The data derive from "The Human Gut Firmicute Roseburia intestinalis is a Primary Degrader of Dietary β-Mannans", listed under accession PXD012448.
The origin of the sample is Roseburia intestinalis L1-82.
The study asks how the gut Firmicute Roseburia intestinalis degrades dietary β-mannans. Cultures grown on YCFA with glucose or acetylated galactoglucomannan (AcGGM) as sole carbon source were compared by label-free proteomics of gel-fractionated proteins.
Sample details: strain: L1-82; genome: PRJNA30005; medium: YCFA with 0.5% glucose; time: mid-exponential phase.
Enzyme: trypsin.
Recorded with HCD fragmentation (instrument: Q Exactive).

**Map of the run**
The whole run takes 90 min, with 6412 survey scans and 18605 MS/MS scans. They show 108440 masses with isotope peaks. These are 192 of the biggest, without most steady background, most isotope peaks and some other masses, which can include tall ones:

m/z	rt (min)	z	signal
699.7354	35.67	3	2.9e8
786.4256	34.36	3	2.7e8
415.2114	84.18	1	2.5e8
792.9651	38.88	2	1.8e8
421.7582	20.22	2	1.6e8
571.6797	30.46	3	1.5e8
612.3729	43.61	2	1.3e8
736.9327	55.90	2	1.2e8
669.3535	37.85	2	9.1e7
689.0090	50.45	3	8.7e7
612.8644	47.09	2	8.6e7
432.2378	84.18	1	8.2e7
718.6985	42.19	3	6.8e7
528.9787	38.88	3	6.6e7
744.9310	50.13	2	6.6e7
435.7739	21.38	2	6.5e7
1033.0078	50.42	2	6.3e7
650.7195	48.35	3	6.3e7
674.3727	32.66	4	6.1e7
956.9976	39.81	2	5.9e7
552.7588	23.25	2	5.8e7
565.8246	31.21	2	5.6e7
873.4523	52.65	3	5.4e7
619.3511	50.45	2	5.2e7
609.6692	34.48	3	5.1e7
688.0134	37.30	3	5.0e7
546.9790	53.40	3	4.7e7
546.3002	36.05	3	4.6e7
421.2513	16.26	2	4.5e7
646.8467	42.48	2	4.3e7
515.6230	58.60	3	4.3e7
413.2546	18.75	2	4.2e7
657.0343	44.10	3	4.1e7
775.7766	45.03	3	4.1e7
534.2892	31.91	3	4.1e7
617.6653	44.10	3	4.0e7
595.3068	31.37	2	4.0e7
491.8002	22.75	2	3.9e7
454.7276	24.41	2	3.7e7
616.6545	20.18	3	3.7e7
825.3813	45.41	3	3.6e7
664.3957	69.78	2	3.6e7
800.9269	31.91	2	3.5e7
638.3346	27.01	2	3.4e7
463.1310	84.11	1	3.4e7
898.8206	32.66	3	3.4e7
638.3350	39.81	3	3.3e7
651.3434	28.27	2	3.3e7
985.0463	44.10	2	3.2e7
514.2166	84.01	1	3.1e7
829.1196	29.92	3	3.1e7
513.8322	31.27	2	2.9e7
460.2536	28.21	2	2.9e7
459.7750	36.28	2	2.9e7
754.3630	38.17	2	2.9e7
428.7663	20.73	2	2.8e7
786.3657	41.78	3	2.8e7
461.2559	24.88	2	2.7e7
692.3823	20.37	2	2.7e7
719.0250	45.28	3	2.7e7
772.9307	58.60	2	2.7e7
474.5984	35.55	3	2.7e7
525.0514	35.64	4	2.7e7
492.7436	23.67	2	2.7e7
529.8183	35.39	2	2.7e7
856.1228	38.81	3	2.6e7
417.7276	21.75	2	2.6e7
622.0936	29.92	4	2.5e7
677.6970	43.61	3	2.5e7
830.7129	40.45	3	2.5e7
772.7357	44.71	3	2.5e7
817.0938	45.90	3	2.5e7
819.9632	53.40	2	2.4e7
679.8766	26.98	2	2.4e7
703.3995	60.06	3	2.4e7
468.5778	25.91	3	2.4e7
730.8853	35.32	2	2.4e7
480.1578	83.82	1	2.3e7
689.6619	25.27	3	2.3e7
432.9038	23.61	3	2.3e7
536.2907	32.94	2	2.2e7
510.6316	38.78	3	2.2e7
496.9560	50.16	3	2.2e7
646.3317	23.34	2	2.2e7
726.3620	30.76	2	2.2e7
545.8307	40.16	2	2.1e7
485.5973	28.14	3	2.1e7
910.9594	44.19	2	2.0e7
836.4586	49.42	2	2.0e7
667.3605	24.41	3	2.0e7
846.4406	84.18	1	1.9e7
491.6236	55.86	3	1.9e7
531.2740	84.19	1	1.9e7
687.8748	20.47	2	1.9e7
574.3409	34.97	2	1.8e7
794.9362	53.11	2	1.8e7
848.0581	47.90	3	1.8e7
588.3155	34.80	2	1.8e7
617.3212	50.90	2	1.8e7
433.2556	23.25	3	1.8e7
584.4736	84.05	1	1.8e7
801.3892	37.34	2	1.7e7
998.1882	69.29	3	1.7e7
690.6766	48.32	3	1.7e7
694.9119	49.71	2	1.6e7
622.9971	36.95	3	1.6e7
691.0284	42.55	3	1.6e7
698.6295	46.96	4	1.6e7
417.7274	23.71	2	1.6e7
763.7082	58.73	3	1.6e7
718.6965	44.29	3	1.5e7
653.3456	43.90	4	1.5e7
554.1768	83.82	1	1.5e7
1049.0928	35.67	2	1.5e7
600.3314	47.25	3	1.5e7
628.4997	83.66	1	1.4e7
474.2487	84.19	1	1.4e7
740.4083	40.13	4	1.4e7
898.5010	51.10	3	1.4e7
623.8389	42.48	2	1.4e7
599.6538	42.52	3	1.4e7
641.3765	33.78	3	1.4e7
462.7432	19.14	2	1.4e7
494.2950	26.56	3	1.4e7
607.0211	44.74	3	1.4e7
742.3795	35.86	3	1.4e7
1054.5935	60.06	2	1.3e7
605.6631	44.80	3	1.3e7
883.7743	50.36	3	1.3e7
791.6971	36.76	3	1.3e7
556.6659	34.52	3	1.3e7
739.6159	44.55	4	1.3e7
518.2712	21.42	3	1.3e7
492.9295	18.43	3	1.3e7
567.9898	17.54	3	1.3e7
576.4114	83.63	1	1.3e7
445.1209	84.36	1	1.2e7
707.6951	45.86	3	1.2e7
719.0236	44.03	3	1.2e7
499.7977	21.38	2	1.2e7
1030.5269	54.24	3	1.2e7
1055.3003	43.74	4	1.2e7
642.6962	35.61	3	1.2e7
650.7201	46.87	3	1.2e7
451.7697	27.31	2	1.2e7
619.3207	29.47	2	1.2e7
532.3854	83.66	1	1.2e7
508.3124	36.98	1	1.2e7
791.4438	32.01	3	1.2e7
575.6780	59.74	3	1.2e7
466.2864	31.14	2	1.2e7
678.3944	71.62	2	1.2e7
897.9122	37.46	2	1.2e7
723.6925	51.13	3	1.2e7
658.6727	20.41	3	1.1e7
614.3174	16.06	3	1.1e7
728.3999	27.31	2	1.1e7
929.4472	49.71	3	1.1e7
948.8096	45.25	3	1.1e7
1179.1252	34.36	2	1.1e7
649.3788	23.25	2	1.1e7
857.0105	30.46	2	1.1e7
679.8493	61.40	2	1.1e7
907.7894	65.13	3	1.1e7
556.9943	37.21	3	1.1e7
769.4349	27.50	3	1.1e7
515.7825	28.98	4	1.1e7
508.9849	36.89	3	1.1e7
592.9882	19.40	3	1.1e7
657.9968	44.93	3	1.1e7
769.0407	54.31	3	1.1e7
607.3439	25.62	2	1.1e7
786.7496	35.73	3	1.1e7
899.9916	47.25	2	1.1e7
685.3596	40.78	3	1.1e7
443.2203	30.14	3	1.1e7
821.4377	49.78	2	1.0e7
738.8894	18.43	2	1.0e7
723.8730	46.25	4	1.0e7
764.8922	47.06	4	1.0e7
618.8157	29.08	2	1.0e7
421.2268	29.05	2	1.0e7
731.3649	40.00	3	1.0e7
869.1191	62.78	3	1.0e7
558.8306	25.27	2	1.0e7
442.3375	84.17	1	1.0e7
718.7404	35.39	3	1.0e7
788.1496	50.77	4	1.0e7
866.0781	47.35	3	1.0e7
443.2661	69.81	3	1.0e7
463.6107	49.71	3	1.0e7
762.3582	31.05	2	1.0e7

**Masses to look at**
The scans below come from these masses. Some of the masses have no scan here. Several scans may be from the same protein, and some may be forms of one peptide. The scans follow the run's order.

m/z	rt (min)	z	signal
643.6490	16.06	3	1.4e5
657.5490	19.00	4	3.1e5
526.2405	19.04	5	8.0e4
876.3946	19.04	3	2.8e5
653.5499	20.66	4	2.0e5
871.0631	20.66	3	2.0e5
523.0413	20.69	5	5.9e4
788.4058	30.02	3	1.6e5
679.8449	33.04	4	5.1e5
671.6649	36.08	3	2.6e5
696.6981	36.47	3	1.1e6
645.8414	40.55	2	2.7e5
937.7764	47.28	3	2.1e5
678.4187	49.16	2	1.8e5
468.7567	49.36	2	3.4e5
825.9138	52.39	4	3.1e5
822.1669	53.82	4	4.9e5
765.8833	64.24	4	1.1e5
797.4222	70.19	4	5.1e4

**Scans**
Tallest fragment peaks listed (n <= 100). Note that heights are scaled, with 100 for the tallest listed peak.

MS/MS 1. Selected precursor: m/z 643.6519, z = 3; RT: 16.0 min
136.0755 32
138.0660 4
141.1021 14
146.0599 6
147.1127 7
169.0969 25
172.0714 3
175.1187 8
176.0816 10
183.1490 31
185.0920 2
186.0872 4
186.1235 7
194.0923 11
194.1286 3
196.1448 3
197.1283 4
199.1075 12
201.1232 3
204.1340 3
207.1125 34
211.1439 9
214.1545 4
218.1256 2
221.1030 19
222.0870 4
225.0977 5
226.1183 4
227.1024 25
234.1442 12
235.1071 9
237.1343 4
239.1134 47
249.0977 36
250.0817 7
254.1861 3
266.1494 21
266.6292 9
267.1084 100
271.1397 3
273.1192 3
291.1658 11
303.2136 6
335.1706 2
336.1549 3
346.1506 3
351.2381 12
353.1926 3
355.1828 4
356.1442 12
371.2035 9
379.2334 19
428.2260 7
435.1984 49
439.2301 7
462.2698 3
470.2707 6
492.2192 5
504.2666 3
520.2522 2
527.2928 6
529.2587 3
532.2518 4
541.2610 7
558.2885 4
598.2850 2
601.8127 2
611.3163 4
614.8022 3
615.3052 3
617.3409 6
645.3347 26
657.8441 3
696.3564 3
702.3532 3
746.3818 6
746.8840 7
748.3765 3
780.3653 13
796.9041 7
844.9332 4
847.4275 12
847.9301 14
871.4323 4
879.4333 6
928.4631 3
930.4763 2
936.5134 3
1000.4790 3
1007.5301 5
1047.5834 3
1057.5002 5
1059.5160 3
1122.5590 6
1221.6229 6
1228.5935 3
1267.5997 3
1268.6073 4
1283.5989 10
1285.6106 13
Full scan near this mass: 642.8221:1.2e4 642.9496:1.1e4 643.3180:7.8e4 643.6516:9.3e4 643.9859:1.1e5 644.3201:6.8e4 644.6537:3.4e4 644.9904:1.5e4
Identified fragments: 175.12 = y1; 303.21 = y2; 780.37 = y6; 879.43 = y7; 1007.53 = y8; 504.27 = y8^2; 1122.56 = y9; 1221.62 = y10; 611.32 = y10^2; 746.38 = y13^2; 796.90 = y14^2; 847.43 = y15^2; 235.11 = b2; 336.15 = b3; 207.11 = a2; 136.08 = immonium Y; 746.88 = y13^2+i; 847.93 = y15^2+i
Proposed sequence: AYTTGNVVDKVTC[Carbamidomethyl]SEKR as its M+1 isotope, 0.80 or AYTTGN[Deamidated]VVDKVTC[Carbamidomethyl]SEKR, 0.10
Source protein: Carbamoyl phosphate synthase small chain (carA, C7G588)

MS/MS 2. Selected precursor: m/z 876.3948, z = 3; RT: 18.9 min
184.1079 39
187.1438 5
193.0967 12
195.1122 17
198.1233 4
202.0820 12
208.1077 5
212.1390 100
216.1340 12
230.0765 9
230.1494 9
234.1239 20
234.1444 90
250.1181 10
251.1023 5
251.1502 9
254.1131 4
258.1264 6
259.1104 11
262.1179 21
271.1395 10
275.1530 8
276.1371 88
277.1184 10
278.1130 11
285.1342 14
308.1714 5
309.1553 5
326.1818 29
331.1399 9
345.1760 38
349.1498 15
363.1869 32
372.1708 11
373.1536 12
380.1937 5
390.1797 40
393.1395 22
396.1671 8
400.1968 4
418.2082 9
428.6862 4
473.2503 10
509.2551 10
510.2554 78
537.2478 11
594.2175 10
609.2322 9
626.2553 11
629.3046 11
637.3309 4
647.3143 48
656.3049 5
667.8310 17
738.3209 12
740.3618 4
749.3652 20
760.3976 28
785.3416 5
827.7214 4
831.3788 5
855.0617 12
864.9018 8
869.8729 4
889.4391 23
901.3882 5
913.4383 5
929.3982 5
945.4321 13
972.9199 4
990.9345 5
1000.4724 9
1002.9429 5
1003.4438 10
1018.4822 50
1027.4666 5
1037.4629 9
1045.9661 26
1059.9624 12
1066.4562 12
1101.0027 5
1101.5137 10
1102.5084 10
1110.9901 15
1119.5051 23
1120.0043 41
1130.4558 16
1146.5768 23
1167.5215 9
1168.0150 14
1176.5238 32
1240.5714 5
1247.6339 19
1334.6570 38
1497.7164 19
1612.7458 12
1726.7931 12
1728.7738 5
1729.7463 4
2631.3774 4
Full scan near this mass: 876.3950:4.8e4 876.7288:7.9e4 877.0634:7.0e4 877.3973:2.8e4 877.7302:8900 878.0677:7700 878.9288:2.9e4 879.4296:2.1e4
Identified fragments: 234.14 = y2; 363.19 = y3; 510.26 = y4; 647.31 = y5; 760.40 = y6; 889.44 = y7; 1018.48 = y8; 1146.58 = y9; 1247.63 = y10; 1334.66 = y11; 667.83 = y11^2; 1497.72 = y12; 749.37 = y12^2; 1612.75 = y13; 1726.79 = y14; 945.43 = y15^2; 1045.97 = y17^2; 1119.51 = y18^2; 1176.52 = y19^2; 1240.57 = y20^2; 276.14 = b2; 390.18 = b3; 537.25 = b4; 738.32 = b6; 901.39 = b7; 1130.46 = b9; 869.87 = b14^2; 990.93 = b16^2; 216.13 = y2-18; 345.18 = y3-18; 629.30 = y5-18; 1000.47 = y8-18; 740.36 = y12-18^2; 1037.46 = y17-17^2; 1110.99 = y18-17^2; 1167.52 = y19-18^2; 1168.02 = y19-17^2; 212.14 = b2-64; 258.13 = b2-18; 259.11 = b2-17; 326.18 = b3-64; 372.17 = b3-18; 373.15 = b3-17; 473.25 = b4-64; 1066.46 = b9-64; 509.26 = a4; 855.06 = parent-64^3; 202.08 = int(SN); 230.08 = int(ND); 230.15 = int(TK); 234.12 = int(NF-28); 250.12 = int(NY-28); 251.10 = int(YS); 251.15 = int(LH); 262.12 = int(NF); 277.12 = int(FE); 278.11 = int(NY); 285.13 = int(HF); 331.14 = int(NFS-18); 349.15 = int(NFS); 380.19 = int(ELH); 393.14 = int(YND); 1120.00 = y18^2+i
Proposed sequence: M[Oxidation]KNFSNYNDYSTKEELHFESK, 0.99
Source protein: Cys/Met metabolism PLP-dependent enzyme (mccB, C7GD73)

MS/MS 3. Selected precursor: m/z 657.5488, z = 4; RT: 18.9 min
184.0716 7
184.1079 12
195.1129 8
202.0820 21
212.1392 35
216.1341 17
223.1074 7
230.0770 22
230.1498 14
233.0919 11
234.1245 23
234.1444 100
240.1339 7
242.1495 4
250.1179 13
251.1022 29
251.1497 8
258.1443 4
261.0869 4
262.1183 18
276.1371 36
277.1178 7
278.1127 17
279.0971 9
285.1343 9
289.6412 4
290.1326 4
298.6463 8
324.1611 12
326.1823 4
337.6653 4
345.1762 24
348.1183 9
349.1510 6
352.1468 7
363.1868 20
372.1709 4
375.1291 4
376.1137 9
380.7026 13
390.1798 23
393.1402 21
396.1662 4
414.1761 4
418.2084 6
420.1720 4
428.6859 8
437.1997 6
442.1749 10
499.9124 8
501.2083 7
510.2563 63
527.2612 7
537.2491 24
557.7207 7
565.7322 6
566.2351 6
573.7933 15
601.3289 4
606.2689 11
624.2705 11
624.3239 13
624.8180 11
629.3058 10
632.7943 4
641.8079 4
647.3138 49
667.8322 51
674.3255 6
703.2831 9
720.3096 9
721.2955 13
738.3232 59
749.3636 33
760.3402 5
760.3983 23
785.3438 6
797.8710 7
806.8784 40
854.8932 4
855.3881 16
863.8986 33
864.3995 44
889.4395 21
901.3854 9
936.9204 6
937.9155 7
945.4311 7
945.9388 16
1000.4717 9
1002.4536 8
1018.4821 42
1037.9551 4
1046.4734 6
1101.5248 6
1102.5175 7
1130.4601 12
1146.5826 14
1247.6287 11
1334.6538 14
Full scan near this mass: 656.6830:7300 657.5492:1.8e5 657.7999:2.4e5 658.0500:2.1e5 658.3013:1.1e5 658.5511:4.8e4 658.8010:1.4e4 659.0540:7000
Same neutral mass as scan 2, in a different charge state and at about the same time. Shared peaks include that scan's y7, y8, y9, y10, y11, y11^2, y12^2 and y15^2.
Identified fragments: 234.14 = y2; 363.19 = y3; 510.26 = y4; 647.31 = y5; 324.16 = y5^2; 760.40 = y6; 380.70 = y6^2; 889.44 = y7; 1018.48 = y8; 1146.58 = y9; 573.79 = y9^2; 1247.63 = y10; 1334.65 = y11; 667.83 = y11^2; 749.36 = y12^2; 499.91 = y12^3; 806.88 = y13^2; 863.90 = y14^2; 945.43 = y15^2; 1002.45 = y16^2; 276.14 = b2; 390.18 = b3; 537.25 = b4; 738.32 = b6; 901.39 = b7; 1130.46 = b9; 565.73 = b9^2; 216.13 = y2-18; 345.18 = y3-18; 629.31 = y5-18; 1000.47 = y8-18; 797.87 = y13-18^2; 854.89 = y14-18^2; 855.39 = y14-17^2; 936.92 = y15-17^2; 212.14 = b2-64; 326.18 = b3-64; 372.17 = b3-18; 606.27 = b5-18; 674.33 = b6-64; 720.31 = b6-18; 721.30 = b6-17; 184.07 = int(SN-18); 202.08 = int(SN); 223.11 = int(YS-28); 230.08 = int(ND); 230.15 = int(TK); 233.09 = int(YS-18); 234.12 = int(NF-28); 240.13 = int(KE-18); 250.12 = int(NY-28); 251.10 = int(YS); 251.15 = int(LH); 258.14 = int(KE); 262.12 = int(NF); 277.12 = int(FE); 278.11 = int(NY); 279.10 = int(DY); 285.13 = int(HF); 349.15 = int(NFS); 393.14 = int(YND); 396.17 = int(HFE-18); 414.18 = int(HFE); 501.21 = int(HFES); 527.26 = int(ELHF); 566.24 = b9^2+i; 864.40 = y14^2+i
Proposed sequence: M[Oxidation]KNFSNYNDYSTKEELHFESK, 0.99
Source protein: Cys/Met metabolism PLP-dependent enzyme (mccB, C7GD73)

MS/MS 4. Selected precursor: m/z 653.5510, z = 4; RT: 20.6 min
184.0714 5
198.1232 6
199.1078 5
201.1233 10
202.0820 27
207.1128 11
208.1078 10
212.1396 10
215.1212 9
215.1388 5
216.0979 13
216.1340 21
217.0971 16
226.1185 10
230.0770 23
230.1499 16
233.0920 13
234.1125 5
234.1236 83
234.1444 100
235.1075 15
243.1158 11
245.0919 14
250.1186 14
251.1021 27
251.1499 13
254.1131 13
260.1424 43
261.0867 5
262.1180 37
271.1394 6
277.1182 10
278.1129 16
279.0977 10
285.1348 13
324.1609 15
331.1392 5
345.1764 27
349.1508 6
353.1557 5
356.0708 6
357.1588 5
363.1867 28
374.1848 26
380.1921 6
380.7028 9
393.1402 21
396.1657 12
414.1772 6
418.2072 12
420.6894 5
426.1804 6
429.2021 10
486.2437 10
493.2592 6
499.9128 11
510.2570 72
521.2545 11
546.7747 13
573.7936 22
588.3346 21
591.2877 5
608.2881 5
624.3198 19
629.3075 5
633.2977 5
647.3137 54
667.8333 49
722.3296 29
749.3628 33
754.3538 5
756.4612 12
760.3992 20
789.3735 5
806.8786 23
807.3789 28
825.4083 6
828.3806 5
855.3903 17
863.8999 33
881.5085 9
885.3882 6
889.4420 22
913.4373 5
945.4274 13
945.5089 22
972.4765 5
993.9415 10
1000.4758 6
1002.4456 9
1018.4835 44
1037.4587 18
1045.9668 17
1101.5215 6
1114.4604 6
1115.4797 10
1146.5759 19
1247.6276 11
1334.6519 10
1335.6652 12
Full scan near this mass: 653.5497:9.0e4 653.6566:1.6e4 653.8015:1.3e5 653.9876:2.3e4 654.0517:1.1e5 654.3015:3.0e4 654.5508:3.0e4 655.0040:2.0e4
Relative to scan 2, this peptide measures about 15.99 Da lighter. The peaks in common include that scan's y8, y9, y10, y11, y11^2, y12^2, y15^2 and y17^2. Moved by the same mass: that scan's b2 to 260.14, b3 to 374.18, b4 to 521.25, b6 to 722.33, b7 to 885.39.
Identified fragments: 234.14 = y2; 363.19 = y3; 510.26 = y4; 647.31 = y5; 324.16 = y5^2; 760.40 = y6; 380.70 = y6^2; 889.44 = y7; 1018.48 = y8; 1146.58 = y9; 573.79 = y9^2; 1247.63 = y10; 624.32 = y10^2; 1334.65 = y11; 667.83 = y11^2; 749.36 = y12^2; 499.91 = y12^3; 806.88 = y13^2; 863.90 = y14^2; 945.43 = y15^2; 1002.45 = y16^2; 1045.97 = y17^2; 260.14 = b2; 374.18 = b3; 521.25 = b4; 608.29 = b5; 722.33 = b6; 885.39 = b7; 1114.46 = b9; 216.13 = y2-18; 345.18 = y3-18; 629.31 = y5-18; 1000.48 = y8-18; 855.39 = y14-17^2; 993.94 = y16-17^2; 1037.46 = y17-17^2; 243.12 = b2-17; 357.16 = b3-17; 353.16 = b6-17^2; 493.26 = a4; 184.07 = int(SN-18); 202.08 = int(SN); 207.11 = int(FS-28); 212.14 = int(TK-18); 217.10 = int(FS-18); 230.08 = int(ND); 230.15 = int(TK); 233.09 = int(YS-18); 234.12 = int(NF-28); 235.11 = int(FS); 250.12 = int(NY-28); 251.10 = int(YS); 251.15 = int(LH); 262.12 = int(NF); 277.12 = int(FE); 278.11 = int(NY); 279.10 = int(DY); 285.13 = int(HF); 331.14 = int(NFS-18); 349.15 = int(NFS); 380.19 = int(ELH); 393.14 = int(YND); 396.17 = int(HFE-18); 414.18 = int(HFE); 807.38 = y13^2+i; 1335.67 = y11+i
Proposed sequence: MKNFSNYNDYSTKEELHFESK, 0.99
Source protein: Cys/Met metabolism PLP-dependent enzyme (mccB, C7GD73)

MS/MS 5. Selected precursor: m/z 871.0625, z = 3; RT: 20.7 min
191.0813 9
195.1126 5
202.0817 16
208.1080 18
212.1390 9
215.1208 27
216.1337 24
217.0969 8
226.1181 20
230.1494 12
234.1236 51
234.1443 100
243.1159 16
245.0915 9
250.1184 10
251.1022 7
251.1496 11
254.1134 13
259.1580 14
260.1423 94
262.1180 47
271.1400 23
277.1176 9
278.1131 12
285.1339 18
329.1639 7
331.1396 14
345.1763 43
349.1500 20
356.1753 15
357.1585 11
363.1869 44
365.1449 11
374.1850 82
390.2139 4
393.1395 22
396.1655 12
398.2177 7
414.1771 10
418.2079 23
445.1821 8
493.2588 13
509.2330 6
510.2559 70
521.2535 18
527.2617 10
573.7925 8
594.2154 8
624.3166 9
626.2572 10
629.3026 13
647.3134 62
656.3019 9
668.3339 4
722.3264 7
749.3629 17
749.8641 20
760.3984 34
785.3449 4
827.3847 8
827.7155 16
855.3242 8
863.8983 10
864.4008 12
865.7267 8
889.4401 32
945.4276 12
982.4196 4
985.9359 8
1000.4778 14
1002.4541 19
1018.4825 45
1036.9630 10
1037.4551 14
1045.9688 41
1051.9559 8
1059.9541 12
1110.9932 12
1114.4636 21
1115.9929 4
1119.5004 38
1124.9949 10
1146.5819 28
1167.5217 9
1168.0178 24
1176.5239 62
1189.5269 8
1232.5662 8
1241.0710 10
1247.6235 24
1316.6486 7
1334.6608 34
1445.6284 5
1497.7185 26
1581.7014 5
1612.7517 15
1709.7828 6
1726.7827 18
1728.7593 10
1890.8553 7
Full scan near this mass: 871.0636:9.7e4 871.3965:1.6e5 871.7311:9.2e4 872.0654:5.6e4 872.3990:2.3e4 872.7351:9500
The same neutral mass as scan 4, in a different charge state and at about the same time. The peaks in common include scan 4's y10, y10^2, y11, y12^2, y14^2, y15^2, y16^2 and y17^2.
Identified fragments: 234.14 = y2; 363.19 = y3; 510.26 = y4; 647.31 = y5; 760.40 = y6; 889.44 = y7; 1018.48 = y8; 1146.58 = y9; 573.79 = y9^2; 1247.62 = y10; 624.32 = y10^2; 1334.66 = y11; 1497.72 = y12; 749.36 = y12^2; 1612.75 = y13; 1726.78 = y14; 863.90 = y14^2; 945.43 = y15^2; 1002.45 = y16^2; 1045.97 = y17^2; 1119.50 = y18^2; 1176.52 = y19^2; 827.38 = y20^3; 260.14 = b2; 374.19 = b3; 521.25 = b4; 722.33 = b6; 1114.46 = b9; 1124.99 = b18^2; 1189.53 = b19^2; 216.13 = y2-18; 345.18 = y3-18; 629.30 = y5-18; 1000.48 = y8-18; 1316.65 = y11-18; 1036.96 = y17-18^2; 1037.46 = y17-17^2; 1110.99 = y18-17^2; 1167.52 = y19-18^2; 1168.02 = y19-17^2; 243.12 = b2-17; 356.18 = b3-18; 357.16 = b3-17; 1115.99 = b18-18^2; 493.26 = a4; 202.08 = int(SN); 212.14 = int(TK-18); 230.15 = int(TK); 234.12 = int(NF-28); 250.12 = int(NY-28); 251.10 = int(YS); 251.15 = int(LH); 262.12 = int(NF); 277.12 = int(FE); 278.11 = int(NY); 285.13 = int(HF); 331.14 = int(NFS-18); 349.15 = int(NFS); 365.14 = int(SNY); 390.21 = int(KNF); 393.14 = int(YND); 396.17 = int(HFE-18); 398.22 = int(LHF); 414.18 = int(HFE); 509.23 = int(EELH); 527.26 = int(ELHF); 749.86 = y12^2+i; 827.72 = y20^3+i; 864.40 = y14^2+i
Proposed sequence: MKNFSNYNDYSTKEELHFESK, 0.99
Source protein: Cys/Met metabolism PLP-dependent enzyme (mccB, C7GD73)

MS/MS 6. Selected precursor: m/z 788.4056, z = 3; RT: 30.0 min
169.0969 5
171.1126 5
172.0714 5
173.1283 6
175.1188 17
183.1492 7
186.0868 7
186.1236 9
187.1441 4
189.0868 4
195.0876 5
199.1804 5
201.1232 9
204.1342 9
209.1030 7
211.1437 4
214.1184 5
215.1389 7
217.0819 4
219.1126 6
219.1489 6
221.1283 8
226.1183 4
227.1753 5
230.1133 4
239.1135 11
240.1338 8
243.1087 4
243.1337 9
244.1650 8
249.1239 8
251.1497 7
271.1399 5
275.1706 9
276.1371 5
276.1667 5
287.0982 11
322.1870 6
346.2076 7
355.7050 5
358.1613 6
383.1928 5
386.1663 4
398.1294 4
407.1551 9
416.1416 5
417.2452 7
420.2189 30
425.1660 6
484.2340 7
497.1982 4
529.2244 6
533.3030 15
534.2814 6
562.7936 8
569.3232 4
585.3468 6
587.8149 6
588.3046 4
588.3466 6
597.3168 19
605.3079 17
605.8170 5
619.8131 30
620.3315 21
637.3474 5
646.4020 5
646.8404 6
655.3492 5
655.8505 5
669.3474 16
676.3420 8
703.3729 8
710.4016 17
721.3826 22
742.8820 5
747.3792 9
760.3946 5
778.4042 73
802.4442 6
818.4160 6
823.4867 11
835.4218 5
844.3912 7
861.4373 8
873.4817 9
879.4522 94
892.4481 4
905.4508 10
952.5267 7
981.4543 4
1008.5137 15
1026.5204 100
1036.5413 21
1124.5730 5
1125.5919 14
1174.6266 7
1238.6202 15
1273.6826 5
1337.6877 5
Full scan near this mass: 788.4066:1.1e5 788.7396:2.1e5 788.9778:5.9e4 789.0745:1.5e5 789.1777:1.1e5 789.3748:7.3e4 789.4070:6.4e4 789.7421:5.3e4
Identified fragments: 175.12 = y1; 276.17 = y2; 420.22 = y4; 533.30 = y5; 620.33 = y6; 721.38 = y7; 778.40 = y8; 879.45 = y9; 1026.52 = y10; 1125.59 = y11; 276.14 = b2; 484.23 = b4; 597.32 = b5; 710.40 = b6; 355.71 = b6^2; 823.49 = b7; 952.53 = b8; 534.28 = b9^2; 1124.57 = b10; 562.79 = b10^2; 1238.62 = b11; 619.81 = b11^2; 1337.69 = b12; 669.35 = b12^2; 742.88 = b13^2; 703.37 = y7-18; 760.39 = y8-18; 861.44 = y9-18; 1008.51 = y10-18; 646.40 = b6-64; 1174.63 = b11-64; 1273.68 = b12-64; 569.32 = a5; 171.11 = int(IG); 172.07 = int(GN); 173.13 = int(SI-28); 186.12 = int(NV-28); 189.09 = int(TS); 199.18 = int(LI-28); 201.12 = int(SI); 209.10 = int(AH); 214.12 = int(NV); 215.14 = int(LE-28); 221.13 = int(FT-28); 227.18 = int(LI); 243.13 = int(LE); 249.12 = int(FT); 251.15 = int(HL); 271.14 = int(GNV); 287.10 = int(DGN); 322.19 = int(AHL); 358.16 = int(LED); 386.17 = int(DGNV); 416.14 = int(EDGN)
Proposed sequence: M[Oxidation]KAHLILEDGNVFTGTSIGSTR, 0.99
Source protein: Carbamoyl phosphate synthase small chain (carA, C7G588)

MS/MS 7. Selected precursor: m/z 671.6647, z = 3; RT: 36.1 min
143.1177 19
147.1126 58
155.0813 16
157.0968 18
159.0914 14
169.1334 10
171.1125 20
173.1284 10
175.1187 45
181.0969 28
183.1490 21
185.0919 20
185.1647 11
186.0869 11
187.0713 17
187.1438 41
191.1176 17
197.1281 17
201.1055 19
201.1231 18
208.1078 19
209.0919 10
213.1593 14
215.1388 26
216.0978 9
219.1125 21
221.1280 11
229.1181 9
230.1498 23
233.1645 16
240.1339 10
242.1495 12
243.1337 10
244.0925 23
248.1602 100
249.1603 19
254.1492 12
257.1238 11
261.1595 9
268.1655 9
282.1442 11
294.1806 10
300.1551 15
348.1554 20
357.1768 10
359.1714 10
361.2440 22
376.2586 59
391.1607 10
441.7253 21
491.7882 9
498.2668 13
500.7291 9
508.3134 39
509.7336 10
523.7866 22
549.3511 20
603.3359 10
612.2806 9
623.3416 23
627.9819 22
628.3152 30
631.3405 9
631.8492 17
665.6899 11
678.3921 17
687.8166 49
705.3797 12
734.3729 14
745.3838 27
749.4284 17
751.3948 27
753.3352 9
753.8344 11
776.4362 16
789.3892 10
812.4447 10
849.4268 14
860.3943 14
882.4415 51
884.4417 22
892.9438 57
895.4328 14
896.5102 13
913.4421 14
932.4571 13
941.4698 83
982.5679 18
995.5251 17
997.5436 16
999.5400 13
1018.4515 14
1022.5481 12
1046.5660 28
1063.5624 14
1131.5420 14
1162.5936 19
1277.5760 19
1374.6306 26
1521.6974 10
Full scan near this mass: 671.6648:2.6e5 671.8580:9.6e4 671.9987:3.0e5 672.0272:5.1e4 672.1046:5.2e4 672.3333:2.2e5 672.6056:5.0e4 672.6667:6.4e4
Identified fragments: 147.11 = y1; 248.16 = y2; 361.24 = y3; 508.31 = y4; 623.34 = y5; 751.39 = y6; 1022.55 = y9; 849.43 = y14^2; 892.94 = y15^2; 941.47 = y16^2; 627.98 = y16^3; 753.34 = b13^2; 230.15 = y2-18; 734.37 = y6-17; 932.46 = y16-18^2; 201.11 = a2; 357.18 = int(IQD); 391.16 = int(QDF); 628.32 = y16^3+i; 753.83 = b13^2+i
Proposed sequence: MPSNFREEGTIQDFLTK, 0.99
Source protein: Carbamoyl phosphate synthase small chain (carA, C7G588)

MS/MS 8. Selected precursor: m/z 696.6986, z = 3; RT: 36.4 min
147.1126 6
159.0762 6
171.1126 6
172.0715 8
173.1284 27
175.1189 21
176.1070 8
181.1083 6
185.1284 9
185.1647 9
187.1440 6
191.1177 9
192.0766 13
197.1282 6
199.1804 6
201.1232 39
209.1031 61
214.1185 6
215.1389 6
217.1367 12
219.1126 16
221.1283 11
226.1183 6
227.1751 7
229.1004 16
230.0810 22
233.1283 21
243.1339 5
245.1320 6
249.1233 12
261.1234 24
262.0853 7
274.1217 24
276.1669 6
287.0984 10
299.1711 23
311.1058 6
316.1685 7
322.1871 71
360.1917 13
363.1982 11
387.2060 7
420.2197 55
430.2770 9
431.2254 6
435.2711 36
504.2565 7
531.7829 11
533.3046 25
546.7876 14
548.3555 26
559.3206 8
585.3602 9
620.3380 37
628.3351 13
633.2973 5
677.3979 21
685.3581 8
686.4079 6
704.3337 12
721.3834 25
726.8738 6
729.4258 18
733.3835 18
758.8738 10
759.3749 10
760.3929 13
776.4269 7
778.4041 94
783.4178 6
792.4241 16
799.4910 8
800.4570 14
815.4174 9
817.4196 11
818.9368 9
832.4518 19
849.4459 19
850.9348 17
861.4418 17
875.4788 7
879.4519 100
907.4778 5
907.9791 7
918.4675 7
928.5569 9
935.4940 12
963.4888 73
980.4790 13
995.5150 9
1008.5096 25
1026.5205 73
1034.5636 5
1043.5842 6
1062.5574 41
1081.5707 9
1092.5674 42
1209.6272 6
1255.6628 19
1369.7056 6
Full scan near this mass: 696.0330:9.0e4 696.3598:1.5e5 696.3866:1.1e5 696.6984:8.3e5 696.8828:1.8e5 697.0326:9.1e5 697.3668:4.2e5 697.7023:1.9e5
Compared with scan 6, this peptide measures about 275.12 Da lighter. Shared peaks include that scan's y2, y4, y5, y6, y7, y8, y9 and y10. Moved by the same mass: scan 6's b5 to 322.19 (b3 here), b6 to 435.27 (b4 here), b7 to 548.36 (b5 here), b8 to 677.40 (b6 here), b10 to 849.45 (b8 here).
Identified fragments: 175.12 = y1; 276.17 = y2; 363.20 = y3; 420.22 = y4; 533.30 = y5; 620.34 = y6; 721.38 = y7; 778.40 = y8; 879.45 = y9; 1026.52 = y10; 209.10 = b2; 322.19 = b3; 435.27 = b4; 548.36 = b5; 677.40 = b6; 792.42 = b7; 849.45 = b8; 963.49 = b9; 1062.56 = b10; 531.78 = b10^2; 1209.63 = b11; 760.39 = y8-18; 861.44 = y9-18; 431.23 = y9-18^2; 1008.51 = y10-18; 181.11 = a2; 935.49 = a9; 1034.56 = a10; 159.08 = int(TG); 171.11 = int(IG); 172.07 = int(GN); 173.13 = int(SI-28); 199.18 = int(LI-28); 201.12 = int(SI); 214.12 = int(NV); 215.14 = int(LE-28); 221.13 = int(FT-28); 227.18 = int(LI); 243.13 = int(LE); 249.12 = int(FT); 287.10 = int(DGN)
Proposed sequence: AHLILEDGNVFTGTSIGSTR, 0.99
Source protein: Carbamoyl phosphate synthase small chain (carA, C7G588)
Probable second peptide in the scan: AAMLAIM[Oxidation]NPDDKAGLEAALR (3+), giving 274.12 = b3; 387.21 = b4; 430.28 = y4; 559.32 = y5; 729.43 = y7; 800.46 = y8; 928.56 = y9; 1043.58 = y10; 1255.66 = y12; 1369.71 = y13

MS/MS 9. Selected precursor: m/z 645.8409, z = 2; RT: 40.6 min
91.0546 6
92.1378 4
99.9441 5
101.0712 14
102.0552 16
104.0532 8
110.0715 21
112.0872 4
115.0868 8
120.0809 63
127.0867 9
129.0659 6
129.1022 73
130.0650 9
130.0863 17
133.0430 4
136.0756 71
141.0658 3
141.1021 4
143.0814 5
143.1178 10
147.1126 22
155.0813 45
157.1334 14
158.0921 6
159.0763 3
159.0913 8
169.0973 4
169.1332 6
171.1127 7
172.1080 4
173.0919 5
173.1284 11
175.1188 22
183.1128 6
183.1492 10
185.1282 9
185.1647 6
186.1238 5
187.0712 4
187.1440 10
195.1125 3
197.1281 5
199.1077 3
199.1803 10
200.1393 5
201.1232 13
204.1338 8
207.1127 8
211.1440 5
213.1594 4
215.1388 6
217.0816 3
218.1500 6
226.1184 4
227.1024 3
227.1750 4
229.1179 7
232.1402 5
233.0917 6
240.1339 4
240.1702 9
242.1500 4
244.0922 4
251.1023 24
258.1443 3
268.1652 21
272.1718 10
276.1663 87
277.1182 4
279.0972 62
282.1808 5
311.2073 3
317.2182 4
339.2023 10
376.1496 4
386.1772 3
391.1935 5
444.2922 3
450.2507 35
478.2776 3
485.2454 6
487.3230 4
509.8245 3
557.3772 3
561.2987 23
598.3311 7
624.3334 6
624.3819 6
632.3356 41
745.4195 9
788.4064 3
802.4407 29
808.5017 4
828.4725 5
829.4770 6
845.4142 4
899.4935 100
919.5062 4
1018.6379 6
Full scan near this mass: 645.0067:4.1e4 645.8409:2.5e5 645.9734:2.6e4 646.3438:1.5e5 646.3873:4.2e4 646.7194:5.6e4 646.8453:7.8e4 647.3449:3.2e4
Identified fragments: 175.12 = y1; 276.17 = y2; 391.19 = y3; 561.30 = y5; 632.34 = y6; 745.42 = y7; 802.44 = y8; 899.49 = y9; 450.25 = y9^2; 279.10 = b2; 158.09 = y1-17; 251.10 = a2; 101.07 = int(AG-28); 127.09 = int(PG-28); 129.07 = int(AG); 143.12 = int(GI-28); 155.08 = int(PG); 157.13 = int(IA-28); 171.11 = int(GI); 183.15 = int(IP-28); 185.13 = int(IA); 201.12 = int(DI-28); 211.14 = int(IP); 217.08 = int(DT); 229.12 = int(DI); 242.15 = int(GIA); 268.17 = int(IPG); 339.20 = int(PGIA); 112.09 = immonium R-17; 136.08 = immonium Y
Proposed sequence: YDIPGIAGIDTR, 0.99
Source protein: Carbamoyl phosphate synthase small chain (carA, C7G588)

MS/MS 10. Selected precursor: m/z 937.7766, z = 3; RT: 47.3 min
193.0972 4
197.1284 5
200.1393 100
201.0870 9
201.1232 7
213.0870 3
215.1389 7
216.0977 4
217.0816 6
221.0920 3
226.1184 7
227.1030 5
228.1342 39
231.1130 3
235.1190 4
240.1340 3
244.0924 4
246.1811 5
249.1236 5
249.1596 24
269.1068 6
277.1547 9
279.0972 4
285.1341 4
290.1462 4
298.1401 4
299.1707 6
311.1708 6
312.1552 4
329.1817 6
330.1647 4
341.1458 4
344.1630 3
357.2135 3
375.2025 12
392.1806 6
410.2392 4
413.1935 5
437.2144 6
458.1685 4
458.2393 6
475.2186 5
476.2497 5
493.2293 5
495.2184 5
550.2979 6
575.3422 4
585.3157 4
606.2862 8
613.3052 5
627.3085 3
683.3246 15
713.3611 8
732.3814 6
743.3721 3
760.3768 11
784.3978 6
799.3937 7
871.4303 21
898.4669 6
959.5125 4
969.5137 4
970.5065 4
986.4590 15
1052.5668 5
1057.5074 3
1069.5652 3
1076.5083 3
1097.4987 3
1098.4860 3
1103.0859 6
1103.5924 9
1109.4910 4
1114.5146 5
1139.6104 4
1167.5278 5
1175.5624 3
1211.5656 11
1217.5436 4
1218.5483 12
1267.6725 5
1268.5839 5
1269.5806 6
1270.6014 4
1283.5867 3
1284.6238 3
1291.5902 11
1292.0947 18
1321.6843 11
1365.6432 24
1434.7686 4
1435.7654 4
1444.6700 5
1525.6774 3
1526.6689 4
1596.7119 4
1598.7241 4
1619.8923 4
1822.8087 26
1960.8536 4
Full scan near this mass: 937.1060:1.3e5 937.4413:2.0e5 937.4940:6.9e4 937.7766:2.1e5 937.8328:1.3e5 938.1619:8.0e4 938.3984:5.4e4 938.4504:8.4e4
Identified fragments: 290.15 = y2; 437.21 = y3; 550.30 = y4; 713.36 = y5; 784.40 = y6; 871.43 = y7; 986.46 = y8; 1114.51 = y9; 1211.57 = y10; 606.29 = y10^2; 1268.58 = y11; 1365.64 = y12; 683.32 = y12^2; 1525.68 = y13; 1596.71 = y14; 1822.81 = y16; 1167.53 = y20^2; 1291.59 = y22^2; 228.13 = b2; 375.20 = b3; 476.25 = b4; 1444.67 = b12; 1097.50 = y9-17; 1109.49 = y19-17^2; 458.24 = b4-18; 200.14 = a2; 201.09 = int(EA); 201.12 = int(TV); 216.10 = int(QD-28); 226.12 = int(PQ); 227.10 = int(PE); 231.11 = int(FT-18); 235.12 = int(HP); 244.09 = int(QD); 249.12 = int(FT); 249.16 = int(YL-28); 277.15 = int(YL); 285.13 = int(FH); 298.14 = int(PEA); 311.17 = int(TVQ-18); 329.18 = int(TVQ); 341.15 = int(PQD); 413.19 = int(QFH); 458.17 = int(PEAC[Carbamidomethyl]); 495.22 = int(PGPQD); 1269.58 = y11+i; 1292.09 = y22^2+i; 1526.67 = y13+i
Proposed sequence: NIFTVQFHPEAC[Carbamidomethyl]PGPQDSAYLFDR as its M+2 isotope, 0.99
Source protein: Carbamoyl phosphate synthase small chain (carA, C7G588)

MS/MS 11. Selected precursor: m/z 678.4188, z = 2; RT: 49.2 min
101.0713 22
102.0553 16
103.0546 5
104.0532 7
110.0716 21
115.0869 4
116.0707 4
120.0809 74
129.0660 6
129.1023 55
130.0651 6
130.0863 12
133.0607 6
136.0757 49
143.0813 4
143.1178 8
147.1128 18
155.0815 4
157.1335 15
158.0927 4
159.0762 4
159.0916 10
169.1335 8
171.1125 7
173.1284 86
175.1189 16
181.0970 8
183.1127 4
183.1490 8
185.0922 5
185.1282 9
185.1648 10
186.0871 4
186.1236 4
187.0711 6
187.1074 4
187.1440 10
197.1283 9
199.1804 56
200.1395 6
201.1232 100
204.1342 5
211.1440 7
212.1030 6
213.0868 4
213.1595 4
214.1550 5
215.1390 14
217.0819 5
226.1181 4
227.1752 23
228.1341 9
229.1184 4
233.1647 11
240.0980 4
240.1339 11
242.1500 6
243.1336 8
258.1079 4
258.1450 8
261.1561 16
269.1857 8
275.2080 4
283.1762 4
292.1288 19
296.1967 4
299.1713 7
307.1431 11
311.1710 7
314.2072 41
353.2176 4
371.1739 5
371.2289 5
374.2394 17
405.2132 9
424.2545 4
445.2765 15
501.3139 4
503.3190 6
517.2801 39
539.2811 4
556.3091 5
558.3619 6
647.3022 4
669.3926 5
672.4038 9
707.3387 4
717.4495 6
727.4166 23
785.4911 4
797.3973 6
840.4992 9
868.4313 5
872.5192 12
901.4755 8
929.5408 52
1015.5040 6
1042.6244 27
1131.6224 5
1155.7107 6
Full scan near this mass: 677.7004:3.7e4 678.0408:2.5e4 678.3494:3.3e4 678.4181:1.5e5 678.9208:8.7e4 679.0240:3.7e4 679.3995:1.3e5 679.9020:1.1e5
Identified fragments: 147.11 = y1; 204.13 = y2; 261.16 = y3; 374.24 = y4; 445.28 = y5; 558.36 = y6; 672.40 = y7; 785.49 = y8; 872.52 = y9; 929.54 = y10; 1042.62 = y11; 1155.71 = y12; 201.12 = b2; 314.21 = b3; 129.10 = y1-18; 130.09 = y1-17; 186.12 = y2-18; 187.11 = y2-17; 183.11 = b2-18; 296.20 = b3-18; 173.13 = a2; 228.13 = int(LGG); 240.13 = int(IGS-18); 242.15 = int(ALG); 258.15 = int(IGS); 299.17 = int(NLA); 371.23 = int(IIGS)
Proposed sequence: SIIIGSINLALGGK, 0.99
Source protein: DNA repair protein RecN (recN, C7GCD6)
Probable second peptide in the scan: LIYQLPIPLC[Carbamidomethyl]K (2+), giving 227.18 = b2; 307.14 = y2; 517.28 = y4; 727.42 = y6; 840.50 = y7; 1131.62 = y9

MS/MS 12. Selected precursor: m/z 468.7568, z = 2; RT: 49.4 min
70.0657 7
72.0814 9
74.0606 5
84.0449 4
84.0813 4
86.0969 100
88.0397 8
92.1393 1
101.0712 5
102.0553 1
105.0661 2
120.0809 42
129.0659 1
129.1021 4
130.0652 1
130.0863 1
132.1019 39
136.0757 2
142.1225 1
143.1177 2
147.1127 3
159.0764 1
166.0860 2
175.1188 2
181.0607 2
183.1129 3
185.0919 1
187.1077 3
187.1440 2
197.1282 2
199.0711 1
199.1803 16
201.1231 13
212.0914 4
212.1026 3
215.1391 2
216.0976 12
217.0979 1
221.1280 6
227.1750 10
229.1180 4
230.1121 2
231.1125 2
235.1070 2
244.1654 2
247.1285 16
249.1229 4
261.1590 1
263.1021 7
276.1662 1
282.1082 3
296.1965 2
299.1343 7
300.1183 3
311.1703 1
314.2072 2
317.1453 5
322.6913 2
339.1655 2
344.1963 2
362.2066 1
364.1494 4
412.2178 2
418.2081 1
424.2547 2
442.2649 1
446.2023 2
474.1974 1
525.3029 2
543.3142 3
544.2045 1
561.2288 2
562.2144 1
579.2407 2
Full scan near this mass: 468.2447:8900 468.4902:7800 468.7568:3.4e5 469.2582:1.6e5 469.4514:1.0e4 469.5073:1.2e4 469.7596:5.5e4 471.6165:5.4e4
Identified fragments: none
Proposed sequence: no reliable match

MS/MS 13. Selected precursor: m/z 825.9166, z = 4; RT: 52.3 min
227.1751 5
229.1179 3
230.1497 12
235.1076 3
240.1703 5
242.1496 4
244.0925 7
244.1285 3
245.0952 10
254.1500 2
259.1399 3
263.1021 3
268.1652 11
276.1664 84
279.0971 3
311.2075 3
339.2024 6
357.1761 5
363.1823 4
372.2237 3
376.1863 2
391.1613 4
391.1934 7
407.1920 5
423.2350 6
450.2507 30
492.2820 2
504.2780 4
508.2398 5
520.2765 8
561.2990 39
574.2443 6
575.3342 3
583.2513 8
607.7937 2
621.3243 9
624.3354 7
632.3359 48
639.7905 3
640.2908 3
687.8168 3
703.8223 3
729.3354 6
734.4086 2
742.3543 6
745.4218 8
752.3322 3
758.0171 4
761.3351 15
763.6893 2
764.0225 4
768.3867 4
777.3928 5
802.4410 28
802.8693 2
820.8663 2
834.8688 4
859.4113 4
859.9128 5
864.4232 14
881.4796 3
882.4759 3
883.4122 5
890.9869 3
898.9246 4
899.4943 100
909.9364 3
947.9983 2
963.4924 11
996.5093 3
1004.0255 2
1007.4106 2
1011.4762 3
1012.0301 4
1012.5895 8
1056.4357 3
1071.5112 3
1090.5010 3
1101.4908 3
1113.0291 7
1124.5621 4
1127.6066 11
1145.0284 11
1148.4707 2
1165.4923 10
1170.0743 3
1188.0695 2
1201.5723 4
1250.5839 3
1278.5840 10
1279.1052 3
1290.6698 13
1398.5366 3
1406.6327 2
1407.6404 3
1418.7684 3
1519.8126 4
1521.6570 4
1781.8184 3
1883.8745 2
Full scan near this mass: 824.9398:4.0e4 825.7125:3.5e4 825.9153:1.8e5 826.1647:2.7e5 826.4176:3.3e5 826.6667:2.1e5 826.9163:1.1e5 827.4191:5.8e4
Against scan 9, this peptide measures about 2009.97 Da heavier. Recurring here: that scan's y2, y3, y5, y6, y7, y8, y9 and y9^2.
Identified fragments: 276.17 = y2; 391.19 = y3; 504.28 = y4; 561.30 = y5; 632.34 = y6; 745.42 = y7; 802.44 = y8; 899.49 = y9; 450.25 = y9^2; 1127.61 = y11; 1290.67 = y12; 1418.77 = y13; 1519.81 = y14; 948.00 = y17^2; 1012.03 = y18^2; 245.10 = b2; 1165.49 = b10; 583.25 = b10^2; 1278.58 = b11; 639.79 = b11^2; 1406.63 = b12; 703.82 = b12^2; 1521.66 = b13; 761.34 = b13^2; 834.87 = b14^2; 1781.82 = b15; 1145.03 = b19^2; 763.69 = b19^3; 1201.57 = b20^2; 259.14 = y2-17; 244.13 = y4-17^2; 881.48 = y9-18; 882.48 = y9-17; 1101.49 = b10-64; 1148.47 = b10-17; 574.24 = b10-18^2; 752.33 = b13-18^2; 1250.58 = a11; 229.12 = int(DI); 230.15 = int(TK); 235.11 = int(DF-28); 242.15 = int(IQ); 244.09 = int(QD); 263.10 = int(DF); 268.17 = int(IPG); 279.10 = int(YD); 339.20 = int(PGIA); 357.18 = int(IQD); 376.19 = int(DFL); 391.16 = int(QDF); 407.19 = int(KYD); 508.24 = int(TKYD); 520.28 = int(KYDI); 640.29 = b11^2+i; 764.02 = b19^3+i; 1407.64 = b12+i
Proposed sequence: M[Oxidation]PSNFREEGTIQDFLTKYDIPGIAGIDTR, 0.99
Source protein: Carbamoyl phosphate synthase small chain (carA, C7G588)

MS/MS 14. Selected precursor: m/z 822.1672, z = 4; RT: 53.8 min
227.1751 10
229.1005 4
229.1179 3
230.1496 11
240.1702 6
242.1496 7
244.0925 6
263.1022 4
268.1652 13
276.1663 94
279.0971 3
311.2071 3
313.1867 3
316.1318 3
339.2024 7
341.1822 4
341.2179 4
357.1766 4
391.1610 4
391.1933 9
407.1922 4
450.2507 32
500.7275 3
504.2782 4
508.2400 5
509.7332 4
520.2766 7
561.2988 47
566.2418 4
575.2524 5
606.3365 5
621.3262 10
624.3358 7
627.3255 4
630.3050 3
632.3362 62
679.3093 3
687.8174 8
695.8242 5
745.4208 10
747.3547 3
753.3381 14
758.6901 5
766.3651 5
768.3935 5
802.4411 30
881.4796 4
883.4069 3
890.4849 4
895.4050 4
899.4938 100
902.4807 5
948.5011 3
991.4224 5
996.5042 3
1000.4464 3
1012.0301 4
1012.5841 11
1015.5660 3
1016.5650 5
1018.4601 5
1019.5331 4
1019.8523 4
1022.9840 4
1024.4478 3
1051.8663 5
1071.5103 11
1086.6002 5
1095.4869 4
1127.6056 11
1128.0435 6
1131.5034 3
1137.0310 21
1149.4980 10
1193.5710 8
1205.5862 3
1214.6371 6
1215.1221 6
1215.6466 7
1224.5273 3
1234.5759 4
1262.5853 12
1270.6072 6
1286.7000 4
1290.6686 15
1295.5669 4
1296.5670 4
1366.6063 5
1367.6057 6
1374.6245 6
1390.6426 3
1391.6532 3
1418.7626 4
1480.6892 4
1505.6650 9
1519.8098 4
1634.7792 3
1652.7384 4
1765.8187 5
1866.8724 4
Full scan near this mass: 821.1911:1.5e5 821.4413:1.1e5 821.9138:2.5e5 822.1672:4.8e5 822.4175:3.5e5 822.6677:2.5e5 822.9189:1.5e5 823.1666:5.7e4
Identified fragments: 276.17 = y2; 391.19 = y3; 504.28 = y4; 561.30 = y5; 632.34 = y6; 745.42 = y7; 802.44 = y8; 899.49 = y9; 450.25 = y9^2; 1012.58 = y10; 1127.61 = y11; 1290.67 = y12; 1418.76 = y13; 1519.81 = y14; 890.48 = y16^2; 1012.03 = y18^2; 1051.87 = y28^3; 229.10 = b2; 316.13 = b3; 991.42 = b8; 1149.50 = b10; 575.25 = b10^2; 1262.59 = b11; 1390.64 = b12; 695.82 = b12^2; 1505.67 = b13; 753.34 = b13^2; 1652.74 = b14; 1765.82 = b15; 883.41 = b15^2; 1866.87 = b16; 1137.03 = b19^2; 1193.57 = b20^2; 1270.61 = b22^2; 881.48 = y9-18; 566.24 = b10-18^2; 229.12 = int(DI); 230.15 = int(TK); 242.15 = int(IQ); 244.09 = int(QD); 263.10 = int(DF); 268.17 = int(IPG); 279.10 = int(YD); 339.20 = int(PGIA); 357.18 = int(IQD); 391.16 = int(QDF); 407.19 = int(KYD); 508.24 = int(TKYD); 520.28 = int(KYDI); 1391.65 = b12+i
Proposed sequence: MPSNFREEGTIQDFLTKYDIPGIAGIDTR as its M+1 isotope, 0.99
Source protein: Carbamoyl phosphate synthase small chain (carA, C7G588)

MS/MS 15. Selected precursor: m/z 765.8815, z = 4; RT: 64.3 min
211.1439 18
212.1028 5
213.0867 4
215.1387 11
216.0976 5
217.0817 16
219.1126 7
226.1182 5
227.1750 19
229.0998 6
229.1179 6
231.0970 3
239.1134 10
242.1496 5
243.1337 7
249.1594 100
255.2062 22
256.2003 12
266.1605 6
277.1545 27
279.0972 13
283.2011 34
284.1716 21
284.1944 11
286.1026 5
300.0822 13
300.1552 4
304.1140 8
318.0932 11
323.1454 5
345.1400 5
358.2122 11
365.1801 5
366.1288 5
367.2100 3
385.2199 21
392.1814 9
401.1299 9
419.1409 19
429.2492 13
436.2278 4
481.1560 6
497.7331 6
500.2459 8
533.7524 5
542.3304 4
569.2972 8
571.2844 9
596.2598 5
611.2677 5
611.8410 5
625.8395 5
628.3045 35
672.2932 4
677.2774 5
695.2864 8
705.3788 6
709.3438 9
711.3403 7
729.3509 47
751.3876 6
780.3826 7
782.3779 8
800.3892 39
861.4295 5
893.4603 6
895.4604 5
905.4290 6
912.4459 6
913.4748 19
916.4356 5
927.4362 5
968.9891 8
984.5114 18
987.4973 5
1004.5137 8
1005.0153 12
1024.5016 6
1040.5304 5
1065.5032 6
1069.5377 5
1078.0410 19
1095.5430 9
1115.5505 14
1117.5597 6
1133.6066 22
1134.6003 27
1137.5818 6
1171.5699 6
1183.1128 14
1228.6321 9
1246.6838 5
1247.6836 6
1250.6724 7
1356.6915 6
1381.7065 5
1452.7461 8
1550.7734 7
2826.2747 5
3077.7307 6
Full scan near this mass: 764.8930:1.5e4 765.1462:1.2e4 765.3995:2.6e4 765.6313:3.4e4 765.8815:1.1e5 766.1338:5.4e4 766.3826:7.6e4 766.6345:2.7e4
Identified fragments: 284.17 = y2; 385.22 = y3; 500.25 = y4; 571.28 = y5; 628.30 = y6; 729.35 = y7; 365.18 = y7^2; 800.39 = y8; 913.47 = y9; 984.51 = y10; 1115.55 = y11; 1228.63 = y12; 1356.69 = y13; 1550.77 = y15; 912.45 = y17^2; 968.99 = y18^2; 1004.51 = y19^2; 1078.04 = y20^2; 1183.11 = y22^2; 277.15 = b2; 392.18 = b3; 695.29 = b6; 905.43 = b8; 916.44 = b16^2; 266.16 = y2-18; 367.21 = y3-18; 711.34 = y7-18; 782.38 = y8-18; 895.46 = y9-18; 1069.54 = y20-17^2; 677.28 = b6-18; 1065.50 = b19-17^2; 249.16 = a2; 211.14 = int(PI); 217.08 = int(DT); 219.11 = int(FA); 239.11 = int(TH); 242.15 = int(QL); 279.10 = int(YD); 286.10 = int(SDT-18); 300.08 = int(DSD-18); 304.11 = int(SDT); 318.09 = int(DSD); 323.15 = int(GHQ); 345.14 = int(TGAD); 358.21 = int(PIF); 366.13 = int(YDS); 419.14 = int(DSDT); 429.25 = int(PIFA); 436.23 = int(LGHQ); 481.16 = int(YDSD); 542.33 = int(PIFAI); 1005.02 = y19^2+i
Proposed sequence: LYDSDTPIFAIC[Carbamidomethyl]LGHQLMALATGADTHK as its M+1 isotope, 0.99
Source protein: Carbamoyl phosphate synthase small chain (carA, C7G588)

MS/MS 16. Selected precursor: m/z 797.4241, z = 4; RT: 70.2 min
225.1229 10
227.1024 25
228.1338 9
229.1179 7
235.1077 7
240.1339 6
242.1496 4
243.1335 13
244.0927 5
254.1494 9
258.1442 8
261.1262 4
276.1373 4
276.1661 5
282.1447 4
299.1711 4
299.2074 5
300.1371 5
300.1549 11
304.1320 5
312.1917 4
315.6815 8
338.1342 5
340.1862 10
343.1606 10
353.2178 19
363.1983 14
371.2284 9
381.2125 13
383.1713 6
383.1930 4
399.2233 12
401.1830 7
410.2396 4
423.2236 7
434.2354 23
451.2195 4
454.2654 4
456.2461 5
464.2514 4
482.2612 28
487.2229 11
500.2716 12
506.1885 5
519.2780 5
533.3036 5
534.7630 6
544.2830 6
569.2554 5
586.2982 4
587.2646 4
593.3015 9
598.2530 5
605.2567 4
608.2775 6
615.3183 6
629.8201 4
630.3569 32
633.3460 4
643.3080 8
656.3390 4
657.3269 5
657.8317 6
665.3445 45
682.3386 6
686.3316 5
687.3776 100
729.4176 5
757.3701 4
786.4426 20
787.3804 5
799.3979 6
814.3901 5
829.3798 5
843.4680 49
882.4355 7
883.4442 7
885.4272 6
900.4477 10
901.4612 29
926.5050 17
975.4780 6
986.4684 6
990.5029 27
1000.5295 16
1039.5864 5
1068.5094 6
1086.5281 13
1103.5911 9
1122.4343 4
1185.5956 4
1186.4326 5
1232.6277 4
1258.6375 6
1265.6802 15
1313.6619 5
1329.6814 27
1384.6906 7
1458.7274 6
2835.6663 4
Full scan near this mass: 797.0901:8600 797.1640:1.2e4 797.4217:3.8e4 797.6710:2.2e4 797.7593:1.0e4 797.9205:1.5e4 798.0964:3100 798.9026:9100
Identified fragments: none
Proposed sequence: not identified

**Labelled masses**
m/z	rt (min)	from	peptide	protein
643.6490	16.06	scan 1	AYTTGNVVDKVTC[Carbamidomethyl]SEKR as its M+1 isotope (uncertain)	carA
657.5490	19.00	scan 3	M[Oxidation]KNFSNYNDYSTKEELHFESK	mccB
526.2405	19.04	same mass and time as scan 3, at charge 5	M[Oxidation]KNFSNYNDYSTKEELHFESK	mccB
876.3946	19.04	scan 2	M[Oxidation]KNFSNYNDYSTKEELHFESK	mccB
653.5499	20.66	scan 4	MKNFSNYNDYSTKEELHFESK	mccB
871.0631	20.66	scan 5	MKNFSNYNDYSTKEELHFESK	mccB
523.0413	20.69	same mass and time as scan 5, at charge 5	MKNFSNYNDYSTKEELHFESK	mccB
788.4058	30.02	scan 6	M[Oxidation]KAHLILEDGNVFTGTSIGSTR	carA
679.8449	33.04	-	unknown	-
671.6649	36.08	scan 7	MPSNFREEGTIQDFLTK	carA
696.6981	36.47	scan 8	AHLILEDGNVFTGTSIGSTR	carA
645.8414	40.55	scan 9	YDIPGIAGIDTR	carA
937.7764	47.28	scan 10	NIFTVQFHPEAC[Carbamidomethyl]PGPQDSAYLFDR as its M+2 isotope	carA
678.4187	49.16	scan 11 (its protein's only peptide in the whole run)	SIIIGSINLALGGK	recN (rests on one peptide)
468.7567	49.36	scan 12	unknown	-
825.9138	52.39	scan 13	M[Oxidation]PSNFREEGTIQDFLTKYDIPGIAGIDTR	carA
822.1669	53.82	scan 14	MPSNFREEGTIQDFLTKYDIPGIAGIDTR as its M+1 isotope	carA
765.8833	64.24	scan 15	LYDSDTPIFAIC[Carbamidomethyl]LGHQLMALATGADTHK as its M+1 isotope	carA
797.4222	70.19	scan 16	unknown	-

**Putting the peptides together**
- Scans 1, 6, 7, 8, 9, 10, 13, 14 and 15: 8 peptides of Carbamoyl phosphate synthase small chain (carA, C7G588). These scans cover residues 1-22, 85-113, 146-162, 235-262 and 324-347 of its 352 residues.